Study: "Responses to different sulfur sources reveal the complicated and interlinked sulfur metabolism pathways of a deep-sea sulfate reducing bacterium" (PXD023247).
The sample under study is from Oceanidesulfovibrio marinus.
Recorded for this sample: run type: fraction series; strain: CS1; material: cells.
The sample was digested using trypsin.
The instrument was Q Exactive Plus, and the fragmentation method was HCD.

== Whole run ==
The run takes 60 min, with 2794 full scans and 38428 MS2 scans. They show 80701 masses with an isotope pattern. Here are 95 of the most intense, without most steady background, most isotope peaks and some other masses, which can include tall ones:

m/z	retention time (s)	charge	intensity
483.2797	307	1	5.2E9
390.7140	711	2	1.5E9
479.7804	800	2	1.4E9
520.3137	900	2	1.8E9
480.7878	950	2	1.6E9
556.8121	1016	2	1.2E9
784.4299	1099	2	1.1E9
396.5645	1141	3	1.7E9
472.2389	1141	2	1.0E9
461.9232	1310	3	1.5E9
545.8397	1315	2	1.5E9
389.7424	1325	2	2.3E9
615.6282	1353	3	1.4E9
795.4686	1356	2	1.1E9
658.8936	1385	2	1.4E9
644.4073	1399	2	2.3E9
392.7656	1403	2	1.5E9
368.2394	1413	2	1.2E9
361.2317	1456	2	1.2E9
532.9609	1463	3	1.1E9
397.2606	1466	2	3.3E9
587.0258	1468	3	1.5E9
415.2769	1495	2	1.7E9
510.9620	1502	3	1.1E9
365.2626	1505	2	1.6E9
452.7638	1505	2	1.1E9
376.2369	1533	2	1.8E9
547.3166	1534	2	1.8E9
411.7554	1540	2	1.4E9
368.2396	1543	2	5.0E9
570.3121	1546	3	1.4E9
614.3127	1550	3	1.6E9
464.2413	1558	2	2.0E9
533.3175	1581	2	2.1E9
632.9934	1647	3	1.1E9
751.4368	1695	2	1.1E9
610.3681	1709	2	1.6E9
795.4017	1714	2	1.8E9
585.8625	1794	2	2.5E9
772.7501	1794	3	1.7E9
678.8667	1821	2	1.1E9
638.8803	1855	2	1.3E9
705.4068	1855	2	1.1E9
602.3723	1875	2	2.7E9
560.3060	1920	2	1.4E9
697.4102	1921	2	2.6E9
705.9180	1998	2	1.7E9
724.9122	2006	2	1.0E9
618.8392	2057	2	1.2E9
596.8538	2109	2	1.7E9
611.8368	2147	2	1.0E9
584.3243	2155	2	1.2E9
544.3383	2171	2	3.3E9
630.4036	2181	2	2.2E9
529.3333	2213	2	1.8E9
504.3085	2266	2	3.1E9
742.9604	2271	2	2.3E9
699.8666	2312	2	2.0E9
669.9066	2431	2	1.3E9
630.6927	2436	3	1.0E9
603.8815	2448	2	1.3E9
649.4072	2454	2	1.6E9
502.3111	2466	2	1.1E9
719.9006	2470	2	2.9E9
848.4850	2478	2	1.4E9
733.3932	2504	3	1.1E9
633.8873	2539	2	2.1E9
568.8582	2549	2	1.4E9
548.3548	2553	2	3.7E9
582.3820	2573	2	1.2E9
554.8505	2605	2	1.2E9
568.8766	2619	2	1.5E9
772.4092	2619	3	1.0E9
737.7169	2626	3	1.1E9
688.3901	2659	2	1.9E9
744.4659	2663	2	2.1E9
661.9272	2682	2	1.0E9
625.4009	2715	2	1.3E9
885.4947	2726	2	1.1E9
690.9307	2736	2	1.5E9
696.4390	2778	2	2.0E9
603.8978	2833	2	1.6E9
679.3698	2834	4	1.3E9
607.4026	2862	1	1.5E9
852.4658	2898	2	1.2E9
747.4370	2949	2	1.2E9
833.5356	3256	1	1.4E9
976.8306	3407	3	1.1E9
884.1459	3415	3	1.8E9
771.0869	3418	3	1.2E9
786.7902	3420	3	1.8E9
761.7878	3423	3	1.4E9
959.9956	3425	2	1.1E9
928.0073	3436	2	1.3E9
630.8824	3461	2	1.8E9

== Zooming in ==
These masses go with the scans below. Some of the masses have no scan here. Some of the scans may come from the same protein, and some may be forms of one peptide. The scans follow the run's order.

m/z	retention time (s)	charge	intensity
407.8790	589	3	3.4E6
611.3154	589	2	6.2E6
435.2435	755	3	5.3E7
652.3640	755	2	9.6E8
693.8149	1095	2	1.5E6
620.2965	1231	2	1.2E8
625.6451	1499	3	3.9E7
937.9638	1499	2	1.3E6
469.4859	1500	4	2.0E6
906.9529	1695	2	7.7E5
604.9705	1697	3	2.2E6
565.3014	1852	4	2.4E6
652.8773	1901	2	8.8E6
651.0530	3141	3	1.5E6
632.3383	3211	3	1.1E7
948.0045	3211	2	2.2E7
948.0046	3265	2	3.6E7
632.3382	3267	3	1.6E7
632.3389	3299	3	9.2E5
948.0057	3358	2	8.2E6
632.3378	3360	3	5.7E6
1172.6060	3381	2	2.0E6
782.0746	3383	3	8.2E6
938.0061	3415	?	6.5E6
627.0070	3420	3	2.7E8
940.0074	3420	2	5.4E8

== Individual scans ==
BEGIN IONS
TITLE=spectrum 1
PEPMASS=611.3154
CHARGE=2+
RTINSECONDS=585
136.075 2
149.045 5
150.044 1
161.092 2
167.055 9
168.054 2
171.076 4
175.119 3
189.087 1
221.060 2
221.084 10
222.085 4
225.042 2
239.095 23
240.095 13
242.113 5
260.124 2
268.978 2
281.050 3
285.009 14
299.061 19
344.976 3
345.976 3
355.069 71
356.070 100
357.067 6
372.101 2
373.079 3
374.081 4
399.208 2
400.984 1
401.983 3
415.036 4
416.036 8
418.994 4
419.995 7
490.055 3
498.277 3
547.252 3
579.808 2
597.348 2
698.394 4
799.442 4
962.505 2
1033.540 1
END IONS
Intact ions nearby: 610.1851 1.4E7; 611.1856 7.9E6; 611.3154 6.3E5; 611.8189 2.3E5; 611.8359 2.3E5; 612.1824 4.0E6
Peptide call: TSAYTTVVSHR
Estimated probability: 90%
Protein: Enolase (eno, A0A6P1ZJP1)
Identified fragments:
136.075	immonium Y
161.092	a2
171.076	b2-H2O
175.119	y1
189.087	b2
242.113	b3-H2O
260.124	b3
399.208	y3
498.277	y4
597.348	y5
698.394	y6
799.442	y7
962.505	y8
1033.540	y9

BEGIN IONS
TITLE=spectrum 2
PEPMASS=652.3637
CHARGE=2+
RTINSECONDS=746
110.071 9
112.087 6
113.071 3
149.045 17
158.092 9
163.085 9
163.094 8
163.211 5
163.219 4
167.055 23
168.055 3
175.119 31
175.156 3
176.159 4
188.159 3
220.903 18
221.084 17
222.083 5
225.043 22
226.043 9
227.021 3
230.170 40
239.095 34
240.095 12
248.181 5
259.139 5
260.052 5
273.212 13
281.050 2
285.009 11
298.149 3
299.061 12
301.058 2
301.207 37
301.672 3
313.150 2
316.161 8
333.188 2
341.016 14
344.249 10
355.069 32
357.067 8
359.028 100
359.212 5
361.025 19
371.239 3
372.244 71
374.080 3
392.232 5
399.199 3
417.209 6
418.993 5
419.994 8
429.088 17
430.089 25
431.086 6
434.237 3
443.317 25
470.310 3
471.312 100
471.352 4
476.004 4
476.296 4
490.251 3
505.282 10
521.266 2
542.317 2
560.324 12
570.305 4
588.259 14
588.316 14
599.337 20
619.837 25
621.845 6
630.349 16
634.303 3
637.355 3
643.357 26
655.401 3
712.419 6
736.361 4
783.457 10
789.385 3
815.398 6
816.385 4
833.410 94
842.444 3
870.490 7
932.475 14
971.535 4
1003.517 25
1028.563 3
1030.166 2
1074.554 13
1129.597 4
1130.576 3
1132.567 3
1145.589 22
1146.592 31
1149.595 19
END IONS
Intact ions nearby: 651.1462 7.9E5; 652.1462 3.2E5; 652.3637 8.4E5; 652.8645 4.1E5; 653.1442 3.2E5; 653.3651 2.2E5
Peptide call: [+229.1629]-AAVPSGASTGTR
Estimated probability: 99%
Protein: Enolase (eno, A0A6P1ZJP1)
Identified fragments:
112.087	immonium R-NH3
158.092	y1-NH3
175.119	y1
230.170	intact tag
259.139	y2-NH3
273.212	a1
301.207	b1
313.150	internal-PSGA
316.161	y3-NH3
333.188	y3
344.249	a2
372.244	b2
417.209	y9^2+
434.237	y4
443.317	a3
471.312	b3
521.266	y5
643.357	precursor-H2O^2+
655.401	b5
712.419	b6
736.361	y8
783.457	b7
815.398	y9-H2O
816.385	y9-NH3
833.410	y9
870.490	b8
932.475	y10
971.535	b9
1003.517	y11
1028.563	b10
1129.597	b11

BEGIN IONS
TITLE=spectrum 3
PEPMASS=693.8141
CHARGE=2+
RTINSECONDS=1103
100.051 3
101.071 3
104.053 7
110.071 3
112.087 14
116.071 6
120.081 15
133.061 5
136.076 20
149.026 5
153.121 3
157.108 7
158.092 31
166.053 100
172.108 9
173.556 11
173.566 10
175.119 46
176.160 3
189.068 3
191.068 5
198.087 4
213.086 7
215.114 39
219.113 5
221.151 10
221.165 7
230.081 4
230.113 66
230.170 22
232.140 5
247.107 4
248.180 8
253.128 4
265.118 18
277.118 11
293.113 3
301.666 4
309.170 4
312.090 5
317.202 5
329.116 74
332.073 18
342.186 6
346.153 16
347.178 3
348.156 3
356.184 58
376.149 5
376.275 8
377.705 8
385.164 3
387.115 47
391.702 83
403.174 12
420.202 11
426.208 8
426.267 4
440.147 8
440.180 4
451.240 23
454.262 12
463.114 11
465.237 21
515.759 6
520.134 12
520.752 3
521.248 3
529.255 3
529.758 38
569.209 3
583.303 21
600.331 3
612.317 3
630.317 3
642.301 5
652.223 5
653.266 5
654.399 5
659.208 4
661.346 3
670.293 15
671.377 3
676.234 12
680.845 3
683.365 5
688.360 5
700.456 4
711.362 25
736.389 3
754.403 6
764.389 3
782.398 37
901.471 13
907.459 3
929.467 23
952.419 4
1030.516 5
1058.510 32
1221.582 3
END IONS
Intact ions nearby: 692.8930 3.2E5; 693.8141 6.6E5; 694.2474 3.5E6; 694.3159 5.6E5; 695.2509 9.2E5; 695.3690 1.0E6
Peptide call: [+229.1629]-SHEQAFEYM[+15.9949]
Estimated probability: 99%
Protein: Enolase (eno, A0A6P1ZJP1)
Identified fragments:
101.071	immonium Q
104.053	immonium M
110.071	immonium H
120.081	immonium F
136.076	immonium Y
166.053	y1
219.113	internal-AF
230.170	intact tag
265.118	y2-CH4SO
277.118	internal-FE
293.113	internal-EY
317.202	b1
329.116	y2
347.178	b4-H2O^2+
348.156	internal-AFE
356.184	b4^2+
391.702	b5^2+
426.267	a2
440.147	y3-H2O
440.180	internal-FEY
454.262	b2
465.237	b6^2+
520.752	b7-H2O^2+
521.248	b7-NH3^2+
529.758	b7^2+
583.303	b3
683.365	a4
711.362	b4
754.403	a5
764.389	b5-H2O
782.398	b5
901.471	a6
929.467	b6
1030.516	a7
1058.510	b7
1221.582	b8

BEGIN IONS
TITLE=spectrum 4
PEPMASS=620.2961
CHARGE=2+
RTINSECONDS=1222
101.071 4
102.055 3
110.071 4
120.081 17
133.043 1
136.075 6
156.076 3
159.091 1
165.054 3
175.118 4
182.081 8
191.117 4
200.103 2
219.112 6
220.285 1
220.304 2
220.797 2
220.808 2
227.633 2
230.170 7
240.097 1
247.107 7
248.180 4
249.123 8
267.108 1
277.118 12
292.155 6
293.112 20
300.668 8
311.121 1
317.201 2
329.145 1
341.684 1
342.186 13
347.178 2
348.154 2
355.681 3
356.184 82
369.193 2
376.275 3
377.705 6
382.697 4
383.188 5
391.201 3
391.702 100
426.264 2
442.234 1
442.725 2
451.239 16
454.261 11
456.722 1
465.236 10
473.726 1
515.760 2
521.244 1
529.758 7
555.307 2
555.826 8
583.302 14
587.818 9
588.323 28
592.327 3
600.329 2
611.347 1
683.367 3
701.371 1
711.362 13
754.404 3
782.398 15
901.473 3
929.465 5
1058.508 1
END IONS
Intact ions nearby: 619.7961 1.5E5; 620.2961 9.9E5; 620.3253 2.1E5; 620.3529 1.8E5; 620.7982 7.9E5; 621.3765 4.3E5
Relative to scan 3, this peptide measures about 147.04 Da lighter. The peaks in common include that scan's b4, b4^2+, b5, b5^2+, b6, b6^2+, b7 and b7^2+. Moved by the same mass: that scan's y2 to 182.081 (y1 here).
Peptide call: [+229.1629]-SHEQAFEY
Estimated probability: 99%
Protein: Enolase (eno, A0A6P1ZJP1)
Identified fragments:
101.071	immonium Q
102.055	immonium E
110.071	immonium H
120.081	immonium F
136.075	immonium Y
182.081	y1
191.117	internal-AF-CO
200.103	internal-QA
219.112	internal-AF
230.170	intact tag
249.123	internal-FE-CO
267.108	internal-HE
277.118	internal-FE
293.112	y2-H2O
311.121	y2
317.201	b1
329.145	internal-EQA
347.178	b4-H2O^2+
348.154	internal-AFE
356.184	b4^2+
382.697	b5-H2O^2+
383.188	b5-NH3^2+
391.702	b5^2+
426.264	a2
454.261	b2
456.722	b6-NH3^2+
465.236	b6^2+
521.244	b7-NH3^2+
529.758	b7^2+
555.307	a3
583.302	b3
683.367	a4
711.362	b4
754.404	a5
782.398	b5
901.473	a6
929.465	b6
1058.508	b7

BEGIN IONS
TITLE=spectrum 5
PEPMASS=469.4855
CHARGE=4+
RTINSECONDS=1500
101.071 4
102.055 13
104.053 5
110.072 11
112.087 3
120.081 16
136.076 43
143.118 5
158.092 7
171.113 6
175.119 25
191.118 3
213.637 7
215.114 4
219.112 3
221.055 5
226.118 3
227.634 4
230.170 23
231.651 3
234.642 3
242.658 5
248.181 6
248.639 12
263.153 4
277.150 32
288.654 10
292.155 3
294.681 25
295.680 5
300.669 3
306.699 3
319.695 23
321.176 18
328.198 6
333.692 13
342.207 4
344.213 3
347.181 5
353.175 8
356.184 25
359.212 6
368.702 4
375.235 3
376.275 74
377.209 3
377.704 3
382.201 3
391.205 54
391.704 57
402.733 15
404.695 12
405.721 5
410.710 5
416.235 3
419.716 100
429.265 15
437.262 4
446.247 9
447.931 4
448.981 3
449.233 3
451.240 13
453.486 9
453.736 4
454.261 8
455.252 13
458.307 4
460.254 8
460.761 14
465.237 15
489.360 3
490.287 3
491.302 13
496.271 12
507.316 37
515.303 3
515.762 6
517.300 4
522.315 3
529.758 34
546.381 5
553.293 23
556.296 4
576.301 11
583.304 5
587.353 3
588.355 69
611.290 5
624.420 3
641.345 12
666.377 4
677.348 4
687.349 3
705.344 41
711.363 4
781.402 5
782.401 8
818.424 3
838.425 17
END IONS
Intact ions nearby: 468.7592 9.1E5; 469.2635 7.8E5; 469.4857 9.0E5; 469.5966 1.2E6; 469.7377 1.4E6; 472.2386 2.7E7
Relative to scan 3, the neutral mass is about 488.30 Da heavier. The peaks in common include that scan's b2, b3, b4, b4^2+, b5, b5^2+, b6^2+ and b7^2+.
Peptide call: [+229.1629]-SHEQAFEYM[+15.9949]MK[+229.1629]
Estimated probability: 99%
Protein: Enolase (eno, A0A6P1ZJP1)
Identified fragments:
101.071	immonium Q
102.055	immonium E
104.053	immonium M
110.072	immonium H
120.081	immonium F
136.076	immonium Y
227.634	b2^2+
230.170	intact tag
292.155	b3^2+
347.181	b4-H2O^2+
356.184	b4^2+
376.275	y1
391.704	b5^2+
453.486	precursor-CH4SO^4+
453.736	precursor-CH4SO^4+ iso1
454.261	b2
465.237	b6^2+
490.287	y2-NH3
507.316	y2
529.758	b7^2+
583.304	b3
611.290	b8^2+
711.363	b4
782.401	b5
Likely interfering peptide: [+229.1629]-AAGM[+15.9949]ELPDK[+229.1629] (3+), giving b3 429.265, y2 491.302, b4 576.301, y3 588.355, b5 705.344, b6 818.424

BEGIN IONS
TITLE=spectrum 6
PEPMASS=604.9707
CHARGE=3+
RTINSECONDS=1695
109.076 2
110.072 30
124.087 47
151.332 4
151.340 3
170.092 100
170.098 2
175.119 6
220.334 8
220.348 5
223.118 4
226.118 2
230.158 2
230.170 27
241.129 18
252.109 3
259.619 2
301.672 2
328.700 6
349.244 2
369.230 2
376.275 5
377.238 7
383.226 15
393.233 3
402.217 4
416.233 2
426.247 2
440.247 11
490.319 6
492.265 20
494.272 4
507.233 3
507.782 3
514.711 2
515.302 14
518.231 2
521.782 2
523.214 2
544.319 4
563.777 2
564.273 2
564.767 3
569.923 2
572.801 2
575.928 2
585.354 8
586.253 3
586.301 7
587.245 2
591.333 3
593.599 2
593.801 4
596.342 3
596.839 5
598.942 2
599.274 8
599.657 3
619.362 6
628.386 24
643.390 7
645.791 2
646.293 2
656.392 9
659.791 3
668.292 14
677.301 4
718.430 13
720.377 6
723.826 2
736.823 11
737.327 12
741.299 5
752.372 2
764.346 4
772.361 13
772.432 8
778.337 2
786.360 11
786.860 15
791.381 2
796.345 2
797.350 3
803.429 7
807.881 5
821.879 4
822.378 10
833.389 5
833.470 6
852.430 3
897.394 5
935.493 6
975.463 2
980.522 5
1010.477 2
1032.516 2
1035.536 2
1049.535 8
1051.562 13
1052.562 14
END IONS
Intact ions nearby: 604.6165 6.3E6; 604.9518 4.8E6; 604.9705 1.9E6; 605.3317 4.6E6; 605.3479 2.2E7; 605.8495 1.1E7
Peptide call: [+229.1629]-LGANAM[+15.9949]LGVSM[+15.9949]ATC[+57.0215]R
Estimated probability: 90%
Protein: Enolase (eno, A0A6P1ZJP1)
Identified fragments:
175.119	y1
230.170	intact tag
507.233	y4
585.354	b4
656.392	b5
677.301	y6-CH4SO
741.299	y6
803.429	b6
833.389	y8-CH4SO
897.394	y8
1010.477	y9
Likely interfering peptide: [+229.1629]-EGVIHNYEVQLQR (3+), giving b2 416.233, b3 515.302, y4 544.319, b4 628.386, y5 643.390, y6 772.432, y7 935.493, y8 1049.535

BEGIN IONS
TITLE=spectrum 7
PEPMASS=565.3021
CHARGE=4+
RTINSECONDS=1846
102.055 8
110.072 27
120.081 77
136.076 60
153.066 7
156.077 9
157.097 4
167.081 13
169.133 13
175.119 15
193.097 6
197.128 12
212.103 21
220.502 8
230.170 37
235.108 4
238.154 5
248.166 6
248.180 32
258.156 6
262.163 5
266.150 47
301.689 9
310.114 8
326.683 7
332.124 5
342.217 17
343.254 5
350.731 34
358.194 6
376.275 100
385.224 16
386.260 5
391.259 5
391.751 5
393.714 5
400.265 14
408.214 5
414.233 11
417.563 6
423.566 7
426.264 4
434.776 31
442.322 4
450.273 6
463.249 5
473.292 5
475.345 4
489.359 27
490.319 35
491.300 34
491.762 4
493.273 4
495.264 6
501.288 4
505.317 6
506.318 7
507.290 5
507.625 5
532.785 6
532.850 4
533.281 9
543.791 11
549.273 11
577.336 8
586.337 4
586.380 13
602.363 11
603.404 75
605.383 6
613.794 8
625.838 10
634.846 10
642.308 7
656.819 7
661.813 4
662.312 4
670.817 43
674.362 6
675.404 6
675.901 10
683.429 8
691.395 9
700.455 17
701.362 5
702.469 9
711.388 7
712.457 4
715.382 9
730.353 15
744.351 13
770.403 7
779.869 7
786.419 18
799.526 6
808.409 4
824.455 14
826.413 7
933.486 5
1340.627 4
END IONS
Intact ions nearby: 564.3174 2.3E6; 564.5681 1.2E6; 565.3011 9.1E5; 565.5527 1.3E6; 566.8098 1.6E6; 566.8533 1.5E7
Peptide call: [+229.1629]-DGHVTSVGDEGGFAPNLK[+229.1629]
Estimated probability: 99%
Protein: Enolase (eno, A0A6P1ZJP1)
Identified fragments:
102.055	immonium E
110.072	immonium H
120.081	immonium F
230.170	intact tag
342.217	y4-NH3^2+
350.731	y4^2+
376.275	y1
463.249	b7^2+
489.359	y2
491.762	b8^2+
549.273	b9^2+
586.380	y3-NH3
603.404	y3
613.794	b10^2+
642.308	b11^2+
661.813	b12-H2O^2+
662.312	b12-H2O^2+ iso1
670.817	b12^2+
683.429	y4-NH3
700.455	y4
744.351	b13^2+
779.869	b14^2+
808.409	b6-H2O
1340.627	b12

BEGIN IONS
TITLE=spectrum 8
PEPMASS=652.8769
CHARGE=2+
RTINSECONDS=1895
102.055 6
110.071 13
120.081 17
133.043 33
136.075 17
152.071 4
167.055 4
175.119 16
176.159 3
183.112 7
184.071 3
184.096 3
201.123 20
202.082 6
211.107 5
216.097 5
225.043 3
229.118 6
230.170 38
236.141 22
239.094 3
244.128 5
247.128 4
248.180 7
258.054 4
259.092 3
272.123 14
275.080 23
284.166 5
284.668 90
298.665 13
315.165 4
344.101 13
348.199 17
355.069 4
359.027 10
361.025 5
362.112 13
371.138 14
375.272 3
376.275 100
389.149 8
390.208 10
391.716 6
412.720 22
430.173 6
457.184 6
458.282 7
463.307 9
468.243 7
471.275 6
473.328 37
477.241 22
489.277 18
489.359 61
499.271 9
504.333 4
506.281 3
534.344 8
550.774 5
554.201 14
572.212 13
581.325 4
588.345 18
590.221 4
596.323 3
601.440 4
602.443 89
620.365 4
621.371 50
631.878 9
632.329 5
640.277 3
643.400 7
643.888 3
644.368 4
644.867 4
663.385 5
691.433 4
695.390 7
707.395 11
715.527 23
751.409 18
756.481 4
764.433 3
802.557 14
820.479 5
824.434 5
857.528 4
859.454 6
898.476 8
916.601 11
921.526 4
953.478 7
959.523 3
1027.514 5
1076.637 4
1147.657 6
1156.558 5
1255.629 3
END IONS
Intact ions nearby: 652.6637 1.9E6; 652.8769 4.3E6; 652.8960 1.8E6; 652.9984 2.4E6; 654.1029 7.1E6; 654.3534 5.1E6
Peptide call: EVC[+57.0215]NSILIK[+229.1629]
Estimated probability: 99%
Protein: Enolase (eno, A0A6P1ZJP1)
Identified fragments:
102.055	a1
133.043	immonium C(cam)
201.123	a2
211.107	b2-H2O
229.118	b2
230.170	intact tag
315.165	internal-NSI
344.101	internal-C[+57.0215]NS-H2O
362.112	internal-C[+57.0215]NS
371.138	b3-H2O
376.275	y1
389.149	b3
489.359	y2
572.212	b5-H2O
590.221	b5
602.443	y3
644.368	precursor-NH3^2+
644.867	precursor-NH3^2+ iso1
715.527	y4
802.557	y5
916.601	y6
1076.637	y7

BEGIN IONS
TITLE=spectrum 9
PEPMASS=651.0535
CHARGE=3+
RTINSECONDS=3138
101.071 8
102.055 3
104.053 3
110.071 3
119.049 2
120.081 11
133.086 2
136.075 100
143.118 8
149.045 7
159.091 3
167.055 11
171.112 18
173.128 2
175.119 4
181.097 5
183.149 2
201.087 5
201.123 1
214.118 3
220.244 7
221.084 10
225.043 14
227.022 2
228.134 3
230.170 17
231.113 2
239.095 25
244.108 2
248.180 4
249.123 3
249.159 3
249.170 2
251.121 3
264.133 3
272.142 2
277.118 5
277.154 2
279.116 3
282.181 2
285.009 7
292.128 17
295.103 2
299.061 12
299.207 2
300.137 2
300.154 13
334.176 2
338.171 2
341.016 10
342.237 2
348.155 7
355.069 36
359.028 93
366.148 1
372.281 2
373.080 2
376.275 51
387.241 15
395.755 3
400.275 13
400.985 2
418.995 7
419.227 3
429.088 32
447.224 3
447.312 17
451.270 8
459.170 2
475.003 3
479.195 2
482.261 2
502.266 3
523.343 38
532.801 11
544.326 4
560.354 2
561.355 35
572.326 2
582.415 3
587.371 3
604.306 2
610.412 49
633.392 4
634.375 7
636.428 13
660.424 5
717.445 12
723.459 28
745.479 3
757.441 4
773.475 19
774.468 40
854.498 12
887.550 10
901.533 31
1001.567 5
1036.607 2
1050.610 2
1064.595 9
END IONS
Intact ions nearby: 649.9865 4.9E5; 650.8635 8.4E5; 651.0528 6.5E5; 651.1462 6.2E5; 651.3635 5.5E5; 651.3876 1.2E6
Peptide call: [+229.1629]-GLPLYQYLGGVNAK[+229.1629]
Estimated probability: 99%
Protein: Enolase (eno, A0A6P1ZJP1)
Identified fragments:
101.071	immonium Q
136.075	immonium Y
214.118	internal-GGV
228.134	internal-LGG
230.170	intact tag
334.176	internal-YLG
372.281	a2
376.275	y1
400.275	b2
447.312	y2
502.266	internal-PLYQ
544.326	y3-NH3
561.355	y3
582.415	a4
610.412	b4
660.424	y4
717.445	y5
745.479	a5
757.441	y6-NH3
773.475	b5
774.468	y6
887.550	y7
901.533	b6
1036.607	a7
1050.610	y8
1064.595	b7

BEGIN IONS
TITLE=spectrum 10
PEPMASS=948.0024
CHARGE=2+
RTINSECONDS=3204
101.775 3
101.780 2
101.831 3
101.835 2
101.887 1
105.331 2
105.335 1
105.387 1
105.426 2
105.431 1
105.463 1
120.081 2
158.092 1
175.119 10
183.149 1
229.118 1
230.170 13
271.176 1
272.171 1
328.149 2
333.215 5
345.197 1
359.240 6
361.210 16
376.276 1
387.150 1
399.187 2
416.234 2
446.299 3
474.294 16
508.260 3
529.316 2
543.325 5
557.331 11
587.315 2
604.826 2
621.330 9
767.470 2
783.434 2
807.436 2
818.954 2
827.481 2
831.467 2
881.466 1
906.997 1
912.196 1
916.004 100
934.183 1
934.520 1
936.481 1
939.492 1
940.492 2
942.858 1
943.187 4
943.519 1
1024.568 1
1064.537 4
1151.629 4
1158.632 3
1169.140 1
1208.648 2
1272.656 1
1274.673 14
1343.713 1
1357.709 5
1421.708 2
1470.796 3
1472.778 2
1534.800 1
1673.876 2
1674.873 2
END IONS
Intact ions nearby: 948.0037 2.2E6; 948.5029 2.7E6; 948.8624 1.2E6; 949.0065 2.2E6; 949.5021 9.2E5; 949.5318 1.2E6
Peptide call: [+229.1629]-MLM[+15.9949]PIGAETFAEALR
Estimated probability: 99%
Protein: Enolase (eno, A0A6P1ZJP1)
Identified fragments:
120.081	immonium F
158.092	y1-NH3
175.119	y1
230.170	intact tag
271.176	y2-NH3
333.215	a1
359.240	y3
361.210	b1
446.299	a2
474.294	b2
557.331	b3-CH4SO
621.330	b3
767.470	b5-CH4SO
807.436	y7
831.467	b5
916.004	precursor-CH4SO^2+
936.481	y8
939.492	precursor-NH3^2+
1024.568	b8-CH4SO
1064.537	y10
1274.673	y12
1357.709	y13-CH4SO
1421.708	y13
1470.796	y14-CH4SO
1534.800	y14

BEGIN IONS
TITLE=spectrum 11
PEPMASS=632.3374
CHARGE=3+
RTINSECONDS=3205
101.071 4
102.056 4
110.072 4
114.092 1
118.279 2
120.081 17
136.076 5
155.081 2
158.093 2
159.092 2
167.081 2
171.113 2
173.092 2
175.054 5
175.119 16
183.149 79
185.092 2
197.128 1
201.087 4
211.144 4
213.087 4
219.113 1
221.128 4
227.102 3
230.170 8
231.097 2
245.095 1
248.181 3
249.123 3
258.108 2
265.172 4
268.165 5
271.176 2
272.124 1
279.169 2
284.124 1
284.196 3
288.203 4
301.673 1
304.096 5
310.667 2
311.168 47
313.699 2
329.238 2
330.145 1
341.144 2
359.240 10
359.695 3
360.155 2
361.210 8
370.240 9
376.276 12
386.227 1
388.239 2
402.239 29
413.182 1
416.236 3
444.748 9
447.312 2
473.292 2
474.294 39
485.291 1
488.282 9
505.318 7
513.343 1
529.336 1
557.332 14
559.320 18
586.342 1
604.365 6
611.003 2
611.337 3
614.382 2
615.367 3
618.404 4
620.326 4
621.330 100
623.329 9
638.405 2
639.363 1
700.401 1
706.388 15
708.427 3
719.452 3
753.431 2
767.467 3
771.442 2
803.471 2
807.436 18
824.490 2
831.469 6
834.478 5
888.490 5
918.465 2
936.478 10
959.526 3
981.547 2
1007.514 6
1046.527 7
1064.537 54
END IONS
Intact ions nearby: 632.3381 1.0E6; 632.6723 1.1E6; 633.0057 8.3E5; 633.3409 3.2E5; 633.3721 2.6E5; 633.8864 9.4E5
Same neutral mass as scan 10, at another charge and at about the same time. Shared peaks include that scan's b2, b3, b5, y1, y3, y7, y8 and y10.
Peptide call: [+229.1629]-MLM[+15.9949]PIGAETFAEALR
Estimated probability: 99%
Protein: Enolase (eno, A0A6P1ZJP1)
Identified fragments:
102.056	immonium E
120.081	immonium F
158.093	y1-NH3
171.113	internal-IG
173.092	internal-AE-CO
175.119	y1
183.149	internal-PI-CO
201.087	internal-AE
211.144	internal-PI
213.087	internal-ET-H2O
219.113	internal-FA
221.128	internal-TF-CO
230.170	intact tag
231.097	internal-ET
245.095	internal-M[+15.9949]P
249.123	internal-TF
258.108	internal-GAE
268.165	internal-PIG
271.176	y2-NH3
272.124	internal-AEA
288.203	y2
359.240	y3
361.210	b1
474.294	b2
488.282	y4
557.332	b3-CH4SO
559.320	y5
611.003	precursor-CH4SO^3+
611.337	precursor-CH4SO^3+ iso1
621.330	b3
706.388	y6
767.467	b5-CH4SO
803.471	a5
807.436	y7
824.490	b6-CH4SO
831.469	b5
888.490	b6
918.465	y8-H2O
936.478	y8
959.526	b7
1007.514	y9
1046.527	y10-H2O
1064.537	y10

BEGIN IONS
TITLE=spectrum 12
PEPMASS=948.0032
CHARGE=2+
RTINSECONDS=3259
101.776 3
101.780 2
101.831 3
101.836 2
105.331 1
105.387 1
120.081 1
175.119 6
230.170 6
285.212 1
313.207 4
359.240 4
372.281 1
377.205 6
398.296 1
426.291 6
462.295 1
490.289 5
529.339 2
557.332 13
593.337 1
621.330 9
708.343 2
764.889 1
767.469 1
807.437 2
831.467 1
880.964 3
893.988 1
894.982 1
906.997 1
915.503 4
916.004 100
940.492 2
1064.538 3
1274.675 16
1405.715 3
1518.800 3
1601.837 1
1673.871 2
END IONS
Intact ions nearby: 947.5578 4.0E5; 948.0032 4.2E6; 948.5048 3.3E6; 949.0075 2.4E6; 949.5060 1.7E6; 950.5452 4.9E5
The same neutral mass as scan 11, in a different charge state. A modification may sit on another residue here, which would move the fragments between the two sites. Recurring here: that scan's b3, b5, y1, y3, y7 and y10.
Peptide call: [+229.1629]-M[+15.9949]LMPIGAETFAEALR
Estimated probability: 99%
Protein: Enolase (eno, A0A6P1ZJP1)
Identified fragments:
120.081	immonium F
175.119	y1
230.170	intact tag
359.240	y3
377.205	b1
426.291	b2-CH4SO
462.295	a2
490.289	b2
557.332	b3-CH4SO
593.337	a3
621.330	b3
767.469	b5-CH4SO
807.437	y7
831.467	b5
916.004	precursor-CH4SO^2+
1064.538	y10
1274.675	y12
1405.715	y13
1518.800	y14

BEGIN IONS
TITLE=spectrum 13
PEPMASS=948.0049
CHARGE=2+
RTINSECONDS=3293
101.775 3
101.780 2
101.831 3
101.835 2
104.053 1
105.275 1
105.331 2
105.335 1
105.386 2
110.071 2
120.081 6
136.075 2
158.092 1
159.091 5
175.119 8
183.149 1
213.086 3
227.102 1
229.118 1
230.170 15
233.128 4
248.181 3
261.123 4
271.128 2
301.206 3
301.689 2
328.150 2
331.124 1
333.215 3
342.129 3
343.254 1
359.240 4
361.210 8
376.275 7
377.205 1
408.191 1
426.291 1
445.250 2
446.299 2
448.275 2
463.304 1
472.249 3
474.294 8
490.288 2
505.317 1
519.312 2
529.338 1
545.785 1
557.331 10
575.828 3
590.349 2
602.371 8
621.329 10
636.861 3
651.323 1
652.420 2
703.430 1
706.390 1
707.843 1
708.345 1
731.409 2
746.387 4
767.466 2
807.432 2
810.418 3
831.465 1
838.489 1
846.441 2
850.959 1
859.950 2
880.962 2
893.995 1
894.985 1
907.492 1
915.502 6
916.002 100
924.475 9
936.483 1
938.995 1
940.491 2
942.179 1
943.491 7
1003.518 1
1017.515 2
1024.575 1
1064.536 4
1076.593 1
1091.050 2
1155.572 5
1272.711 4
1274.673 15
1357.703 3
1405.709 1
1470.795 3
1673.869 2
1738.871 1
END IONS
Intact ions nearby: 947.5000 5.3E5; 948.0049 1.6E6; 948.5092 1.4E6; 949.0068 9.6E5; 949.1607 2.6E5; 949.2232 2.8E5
Same precursor as scan 12. Shared peaks include that scan's b3, b5, y1, y3, y7, y10, y12 and y13.
Peptide call: [+229.1629]-M[+15.9949]LMPIGAETFAEALR
Estimated probability: 60%
Other candidates: [+229.1629]-MLM[+15.9949]PIGAETFAEALR (40%)
The fragments leave the site open.
Protein: Enolase (eno, A0A6P1ZJP1)
Identified fragments, taking the likeliest candidate:
104.053	immonium M
120.081	immonium F
158.092	y1-NH3
175.119	y1
230.170	intact tag
359.240	y3
377.205	b1
426.291	b2-CH4SO
490.288	b2
557.331	b3-CH4SO
621.329	b3
706.390	y6
767.466	b5-CH4SO
807.432	y7
831.465	b5
916.002	precursor-CH4SO^2+
936.483	y8
938.995	precursor-H2O^2+
1024.575	b8-CH4SO
1064.536	y10
1274.673	y12
1405.709	y13

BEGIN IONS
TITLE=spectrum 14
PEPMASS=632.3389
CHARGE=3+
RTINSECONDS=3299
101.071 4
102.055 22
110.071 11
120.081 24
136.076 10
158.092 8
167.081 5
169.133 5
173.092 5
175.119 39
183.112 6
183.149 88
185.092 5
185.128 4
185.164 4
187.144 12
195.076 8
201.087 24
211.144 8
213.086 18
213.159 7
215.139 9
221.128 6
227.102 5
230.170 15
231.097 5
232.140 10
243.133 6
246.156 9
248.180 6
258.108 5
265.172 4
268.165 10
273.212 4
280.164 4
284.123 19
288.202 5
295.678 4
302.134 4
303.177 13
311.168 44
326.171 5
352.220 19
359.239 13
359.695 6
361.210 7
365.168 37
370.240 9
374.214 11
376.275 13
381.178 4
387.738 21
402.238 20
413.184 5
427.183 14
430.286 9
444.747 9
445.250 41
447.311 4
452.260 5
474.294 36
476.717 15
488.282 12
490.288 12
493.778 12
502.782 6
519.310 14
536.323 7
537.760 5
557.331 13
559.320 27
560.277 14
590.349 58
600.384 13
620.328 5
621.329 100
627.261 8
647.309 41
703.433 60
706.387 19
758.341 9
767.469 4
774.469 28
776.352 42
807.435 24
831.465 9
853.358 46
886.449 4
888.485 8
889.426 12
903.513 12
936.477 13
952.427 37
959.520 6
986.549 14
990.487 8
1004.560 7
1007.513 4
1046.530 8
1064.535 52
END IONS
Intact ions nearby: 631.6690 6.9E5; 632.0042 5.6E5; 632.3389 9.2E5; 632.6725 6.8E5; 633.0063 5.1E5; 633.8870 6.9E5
The same neutral mass as scan 12, at another charge. A modification may sit on another residue here, which would move the fragments between the two sites. Shared peaks include that scan's b3, b5, y1, y3, y7 and y10.
Peptide call: [+229.1629]-MLM[+15.9949]PIGAETFAEALR
Estimated probability: 98%
Protein: Enolase (eno, A0A6P1ZJP1)
Identified fragments:
102.055	immonium E
120.081	immonium F
158.092	y1-NH3
175.119	y1
230.170	intact tag
258.108	internal-GAE
268.165	internal-PIG
280.164	y5^2+
284.123	internal-AET-H2O
288.202	y2
302.134	internal-AET
359.239	y3
361.210	b1
474.294	b2
488.282	y4
557.331	b3-CH4SO
559.320	y5
621.329	b3
706.387	y6
767.469	b5-CH4SO
807.435	y7
831.465	b5
888.485	b6
936.477	y8
959.520	b7
990.487	y9-NH3
1007.513	y9
1046.530	y10-H2O
1064.535	y10

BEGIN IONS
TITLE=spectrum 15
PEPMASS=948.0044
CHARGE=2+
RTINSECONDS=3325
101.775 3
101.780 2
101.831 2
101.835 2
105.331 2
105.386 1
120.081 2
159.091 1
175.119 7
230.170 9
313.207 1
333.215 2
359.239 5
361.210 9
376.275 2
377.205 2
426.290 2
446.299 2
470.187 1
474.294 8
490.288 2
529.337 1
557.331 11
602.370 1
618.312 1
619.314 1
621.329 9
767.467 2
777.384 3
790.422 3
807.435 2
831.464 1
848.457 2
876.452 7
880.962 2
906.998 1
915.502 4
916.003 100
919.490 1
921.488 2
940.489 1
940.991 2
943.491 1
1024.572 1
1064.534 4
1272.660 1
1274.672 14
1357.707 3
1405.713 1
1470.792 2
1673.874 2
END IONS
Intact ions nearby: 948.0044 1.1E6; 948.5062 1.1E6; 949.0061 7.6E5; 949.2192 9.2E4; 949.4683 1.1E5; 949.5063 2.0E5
Same neutral mass as scan 14, at another charge and at about the same time. A modification may sit on another residue here, which would move the fragments between the two sites. Shared peaks include that scan's b3, b5, y1, y3, y7 and y10.
Peptide call: [+229.1629]-M[+15.9949]LMPIGAETFAEALR
Estimated probability: 85%
Other candidates: [+229.1629]-MLM[+15.9949]PIGAETFAEALR (10%)
The fragments leave the site open.
Protein: Enolase (eno, A0A6P1ZJP1)
Identified fragments, taking the likeliest candidate:
120.081	immonium F
175.119	y1
230.170	intact tag
359.239	y3
377.205	b1
426.290	b2-CH4SO
490.288	b2
557.331	b3-CH4SO
621.329	b3
767.467	b5-CH4SO
807.435	y7
831.464	b5
916.003	precursor-CH4SO^2+
1024.572	b8-CH4SO
1064.534	y10
1274.672	y12
1405.713	y13

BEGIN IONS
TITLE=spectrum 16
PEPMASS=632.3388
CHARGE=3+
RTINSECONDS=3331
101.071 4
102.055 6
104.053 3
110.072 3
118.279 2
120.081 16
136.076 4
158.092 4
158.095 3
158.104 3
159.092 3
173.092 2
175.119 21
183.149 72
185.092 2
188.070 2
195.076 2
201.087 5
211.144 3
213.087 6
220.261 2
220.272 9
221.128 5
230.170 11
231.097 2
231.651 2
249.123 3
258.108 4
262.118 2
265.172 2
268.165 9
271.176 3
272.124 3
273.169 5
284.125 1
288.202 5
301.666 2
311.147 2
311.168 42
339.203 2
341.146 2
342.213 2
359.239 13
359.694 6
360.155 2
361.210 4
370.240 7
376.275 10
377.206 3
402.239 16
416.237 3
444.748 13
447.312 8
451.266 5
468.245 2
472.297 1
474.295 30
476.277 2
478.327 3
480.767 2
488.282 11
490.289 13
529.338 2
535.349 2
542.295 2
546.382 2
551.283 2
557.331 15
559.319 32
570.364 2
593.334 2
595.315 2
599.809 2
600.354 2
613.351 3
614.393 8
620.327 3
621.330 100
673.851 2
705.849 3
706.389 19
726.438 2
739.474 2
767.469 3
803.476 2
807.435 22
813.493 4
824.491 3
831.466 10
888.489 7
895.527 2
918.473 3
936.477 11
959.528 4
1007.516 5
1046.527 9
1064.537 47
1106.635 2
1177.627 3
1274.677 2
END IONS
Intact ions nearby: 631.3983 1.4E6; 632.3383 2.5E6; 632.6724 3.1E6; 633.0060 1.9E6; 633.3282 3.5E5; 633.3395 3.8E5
Same precursor as scan 14. The peaks in common include that scan's y3, y4, y5, y6, y7, y8, y9 and y10.
Peptide call: [+229.1629]-MLM[+15.9949]PIGAETFAEALR
Estimated probability: 80%
Other candidates: [+229.1629]-M[+15.9949]LMPIGAETFAEALR (20%)
The fragments leave the site open.
Protein: Enolase (eno, A0A6P1ZJP1)
Identified fragments, taking the likeliest candidate:
102.055	immonium E
104.053	immonium M
120.081	immonium F
158.092	y1-NH3
173.092	internal-AE-CO
175.119	y1
183.149	internal-PI-CO
201.087	internal-AE
211.144	internal-PI
213.087	internal-ET-H2O
221.128	internal-TF-CO
230.170	intact tag
231.097	internal-ET
249.123	internal-TF
258.108	internal-GAE
268.165	internal-PIG
271.176	y2-NH3
272.124	internal-AEA
288.202	y2
339.203	internal-PIGA
342.213	y3-NH3
359.239	y3
361.210	b1
468.245	internal-PIGAE
474.295	b2
488.282	y4
542.295	y5-NH3
557.331	b3-CH4SO
559.319	y5
593.334	a3
621.330	b3
706.389	y6
767.469	b5-CH4SO
803.476	a5
807.435	y7
824.491	b6-CH4SO
831.466	b5
888.489	b6
895.527	b7-CH4SO
918.473	y8-H2O
936.477	y8
959.528	b7
1007.516	y9
1046.527	y10-H2O
1064.537	y10
1177.627	y11
1274.677	y12

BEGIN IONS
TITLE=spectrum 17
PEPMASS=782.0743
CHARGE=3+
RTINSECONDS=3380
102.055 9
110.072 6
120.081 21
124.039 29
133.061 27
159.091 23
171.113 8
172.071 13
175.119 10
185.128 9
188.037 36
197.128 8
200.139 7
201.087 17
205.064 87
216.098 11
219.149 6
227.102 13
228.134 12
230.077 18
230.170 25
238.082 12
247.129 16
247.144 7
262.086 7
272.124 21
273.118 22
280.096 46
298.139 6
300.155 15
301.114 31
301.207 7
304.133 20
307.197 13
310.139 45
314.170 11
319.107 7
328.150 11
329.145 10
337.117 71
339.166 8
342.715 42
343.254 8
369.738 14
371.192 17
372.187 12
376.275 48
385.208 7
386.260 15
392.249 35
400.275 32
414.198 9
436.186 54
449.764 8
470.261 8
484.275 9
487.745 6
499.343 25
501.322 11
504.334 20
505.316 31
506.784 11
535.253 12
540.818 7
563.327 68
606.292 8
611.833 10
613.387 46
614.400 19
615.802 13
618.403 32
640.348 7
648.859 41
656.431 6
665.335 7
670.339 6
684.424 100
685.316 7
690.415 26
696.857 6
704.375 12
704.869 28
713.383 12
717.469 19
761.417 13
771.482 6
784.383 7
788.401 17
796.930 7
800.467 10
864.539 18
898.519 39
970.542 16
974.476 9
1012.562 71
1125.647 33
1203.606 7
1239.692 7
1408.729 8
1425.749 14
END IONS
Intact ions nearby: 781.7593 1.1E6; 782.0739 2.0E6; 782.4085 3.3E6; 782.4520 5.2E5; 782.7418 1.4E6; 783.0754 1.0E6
Peptide call: [+229.1629]-GVLNAVDNINGEIAEAVVGM[+15.9949]N
Estimated probability: 99%
Protein: Enolase (eno, A0A6P1ZJP1)
Identified fragments:
102.055	immonium E
133.061	y1
216.098	y2-CH4SO
230.170	intact tag
262.086	y2-H2O
272.124	internal-AEA
273.118	y3-CH4SO
280.096	y2
300.155	internal-GEI
301.114	internal-NGE
304.133	internal-VGM[+15.9949]
314.170	internal-EIA
319.107	y3-H2O
329.145	internal-VDN
337.117	y3
371.192	internal-GEIA
372.187	y4-CH4SO
385.208	internal-IAEA
386.260	b2
414.198	internal-INGE
436.186	y4
499.343	b3
535.253	y5
606.292	y6
613.387	b4
656.431	a5
684.424	b5
898.519	b7
1012.562	b8
1125.647	b9
1239.692	b10
1408.729	b12-NH3
1425.749	b12

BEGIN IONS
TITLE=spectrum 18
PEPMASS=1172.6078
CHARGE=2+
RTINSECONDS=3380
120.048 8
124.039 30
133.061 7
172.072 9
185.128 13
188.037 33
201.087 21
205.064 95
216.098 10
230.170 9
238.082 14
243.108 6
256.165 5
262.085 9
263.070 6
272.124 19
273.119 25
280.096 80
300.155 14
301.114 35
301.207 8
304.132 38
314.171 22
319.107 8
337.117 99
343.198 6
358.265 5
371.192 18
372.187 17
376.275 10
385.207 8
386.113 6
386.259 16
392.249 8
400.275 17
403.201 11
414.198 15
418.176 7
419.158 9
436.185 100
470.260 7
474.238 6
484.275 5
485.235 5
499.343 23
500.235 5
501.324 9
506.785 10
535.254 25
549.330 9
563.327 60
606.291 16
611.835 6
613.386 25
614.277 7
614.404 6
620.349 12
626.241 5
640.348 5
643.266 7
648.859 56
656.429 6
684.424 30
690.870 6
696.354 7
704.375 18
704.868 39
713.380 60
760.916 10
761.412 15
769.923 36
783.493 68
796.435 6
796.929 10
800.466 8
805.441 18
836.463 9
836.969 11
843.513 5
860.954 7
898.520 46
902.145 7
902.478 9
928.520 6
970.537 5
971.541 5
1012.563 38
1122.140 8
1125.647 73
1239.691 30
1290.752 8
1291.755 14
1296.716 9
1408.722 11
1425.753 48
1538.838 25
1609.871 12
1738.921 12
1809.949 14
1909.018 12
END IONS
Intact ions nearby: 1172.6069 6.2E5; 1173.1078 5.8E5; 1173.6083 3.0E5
The same neutral mass as scan 17, in a different charge state and at about the same time. The peaks in common include that scan's b10, b12, y1, y2, y3, y4, y5 and y6.
Peptide call: [+229.1629]-GVLNAVDNINGEIAEAVVGM[+15.9949]N
Estimated probability: 99%
Protein: Enolase (eno, A0A6P1ZJP1)
Identified fragments:
133.061	y1
172.072	internal-NG
185.128	internal-IA
201.087	internal-AE
205.064	internal-GM[+15.9949]
216.098	y2-CH4SO
230.170	intact tag
256.165	internal-VVG
262.085	y2-H2O
263.070	y2-NH3
272.124	internal-AEA
273.119	y3-CH4SO
280.096	y2
300.155	internal-GEI
301.114	internal-NGE
304.132	internal-VGM[+15.9949]
314.171	internal-EIA
319.107	y3-H2O
337.117	y3
358.265	a2
371.192	internal-GEIA
372.187	y4-CH4SO
385.207	internal-IAEA
386.259	b2
403.201	internal-VVGM[+15.9949]
414.198	internal-INGE
418.176	y4-H2O
419.158	y4-NH3
436.185	y4
499.343	b3
535.254	y5
606.291	y6
613.386	b4
656.429	a5
684.424	b5
783.493	b6
898.520	b7
1012.563	b8
1125.647	b9
1239.691	b10
1296.716	b11
1408.722	b12-NH3
1425.753	b12
1538.838	b13
1609.871	b14
1738.921	b15
1809.949	b16
1909.018	b17

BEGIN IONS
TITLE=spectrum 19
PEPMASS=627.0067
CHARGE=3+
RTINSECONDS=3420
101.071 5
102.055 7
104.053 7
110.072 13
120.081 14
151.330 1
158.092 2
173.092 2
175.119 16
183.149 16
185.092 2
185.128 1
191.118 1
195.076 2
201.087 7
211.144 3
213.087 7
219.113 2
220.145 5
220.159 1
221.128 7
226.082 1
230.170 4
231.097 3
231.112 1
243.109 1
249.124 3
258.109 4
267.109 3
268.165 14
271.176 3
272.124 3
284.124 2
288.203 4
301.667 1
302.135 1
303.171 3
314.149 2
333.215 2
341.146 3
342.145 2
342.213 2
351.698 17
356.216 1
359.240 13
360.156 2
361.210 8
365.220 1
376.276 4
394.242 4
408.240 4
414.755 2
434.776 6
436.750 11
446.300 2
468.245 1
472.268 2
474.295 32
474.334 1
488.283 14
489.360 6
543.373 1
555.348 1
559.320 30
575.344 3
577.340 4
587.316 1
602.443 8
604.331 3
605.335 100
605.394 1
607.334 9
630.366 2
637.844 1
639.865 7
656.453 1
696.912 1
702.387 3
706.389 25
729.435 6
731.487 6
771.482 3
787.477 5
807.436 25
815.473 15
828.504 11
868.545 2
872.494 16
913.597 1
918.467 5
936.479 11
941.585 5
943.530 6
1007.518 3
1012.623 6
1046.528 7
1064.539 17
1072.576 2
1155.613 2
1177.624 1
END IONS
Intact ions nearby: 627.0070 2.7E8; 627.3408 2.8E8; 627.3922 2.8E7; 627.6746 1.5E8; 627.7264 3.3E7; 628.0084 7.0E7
Relative to scan 10, the neutral mass is about 15.99 Da lighter. The peaks in common include that scan's b1, b2, y1, y3, y7, y8 and y10. Moved by the same mass: scan 10's b3 to 605.335, b5 to 815.473.
Peptide call: [+229.1629]-MLMPIGAETFAEALR
Estimated probability: 99%
Protein: Enolase (eno, A0A6P1ZJP1)
Identified fragments:
102.055	immonium E
104.053	immonium M
120.081	immonium F
158.092	y1-NH3
173.092	internal-AE-CO
175.119	y1
183.149	internal-PI-CO
185.128	internal-AL
191.118	internal-FA-CO
201.087	internal-AE
211.144	internal-PI
213.087	internal-ET-H2O
219.113	internal-FA
221.128	internal-TF-CO
230.170	intact tag
231.097	internal-ET
231.112	internal-TF-H2O
249.124	internal-TF
258.109	internal-GAE
268.165	internal-PIG
271.176	y2-NH3
272.124	internal-AEA
284.124	internal-AET-H2O
288.203	y2
302.135	internal-AET
333.215	a1
342.213	y3-NH3
359.240	y3
361.210	b1
446.300	a2
468.245	internal-PIGAE
474.295	b2
488.283	y4
559.320	y5
577.340	a3
605.335	b3
637.844	y12^2+
702.387	b4
706.389	y6
787.477	a5
807.436	y7
815.473	b5
872.494	b6
918.467	y8-H2O
936.479	y8
943.530	b7
1007.518	y9
1046.528	y10-H2O
1064.539	y10
1072.576	b8
1155.613	b9-H2O
1177.624	y11

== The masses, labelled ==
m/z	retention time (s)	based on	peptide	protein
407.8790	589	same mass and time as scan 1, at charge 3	TSAYTTVVSHR	eno
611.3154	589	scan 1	TSAYTTVVSHR	eno
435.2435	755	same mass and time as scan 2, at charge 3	[+229.1629]-AAVPSGASTGTR	eno
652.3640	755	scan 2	[+229.1629]-AAVPSGASTGTR	eno
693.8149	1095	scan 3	[+229.1629]-SHEQAFEYM[+15.9949]	eno
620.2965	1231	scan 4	[+229.1629]-SHEQAFEY	eno
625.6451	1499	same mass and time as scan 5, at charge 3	[+229.1629]-SHEQAFEYM[+15.9949]MK[+229.1629]	eno
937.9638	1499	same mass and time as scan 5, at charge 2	[+229.1629]-SHEQAFEYM[+15.9949]MK[+229.1629]	eno
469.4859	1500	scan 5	[+229.1629]-SHEQAFEYM[+15.9949]MK[+229.1629]	eno
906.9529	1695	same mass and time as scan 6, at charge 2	[+229.1629]-LGANAM[+15.9949]LGVSM[+15.9949]ATC[+57.0215]R	eno
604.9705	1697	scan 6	[+229.1629]-LGANAM[+15.9949]LGVSM[+15.9949]ATC[+57.0215]R	eno
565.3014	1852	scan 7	[+229.1629]-DGHVTSVGDEGGFAPNLK[+229.1629]	eno
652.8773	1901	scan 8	EVC[+57.0215]NSILIK[+229.1629]	eno
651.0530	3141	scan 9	[+229.1629]-GLPLYQYLGGVNAK[+229.1629]	eno
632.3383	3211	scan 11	[+229.1629]-MLM[+15.9949]PIGAETFAEALR	eno
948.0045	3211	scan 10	[+229.1629]-MLM[+15.9949]PIGAETFAEALR	eno
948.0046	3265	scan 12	[+229.1629]-M[+15.9949]LMPIGAETFAEALR	eno
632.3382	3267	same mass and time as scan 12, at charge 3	[+229.1629]-M[+15.9949]LMPIGAETFAEALR	eno
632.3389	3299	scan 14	[+229.1629]-MLM[+15.9949]PIGAETFAEALR	eno
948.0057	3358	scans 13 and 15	[+229.1629]-M[+15.9949]LMPIGAETFAEALR (site uncertain)	eno
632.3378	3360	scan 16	[+229.1629]-MLM[+15.9949]PIGAETFAEALR (site uncertain)	eno
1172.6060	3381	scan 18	[+229.1629]-GVLNAVDNINGEIAEAVVGM[+15.9949]N	eno
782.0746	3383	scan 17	[+229.1629]-GVLNAVDNINGEIAEAVVGM[+15.9949]N	eno
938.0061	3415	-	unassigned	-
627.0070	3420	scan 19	[+229.1629]-MLMPIGAETFAEALR	eno
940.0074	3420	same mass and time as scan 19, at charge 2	[+229.1629]-MLMPIGAETFAEALR	eno

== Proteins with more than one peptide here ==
- Scans 1, 2, 3, 4, 5, 6, 7, 8, 9, 10, 11, 12, 13, 14, 15, 16, 17, 18 and 19: 11 peptides of Enolase (eno, A0A6P1ZJP1). These scans cover residues 35-46, 63-83, 106-120, 127-140, 166-180, 196-224, 329-337 and 356-366 of its 436 residues.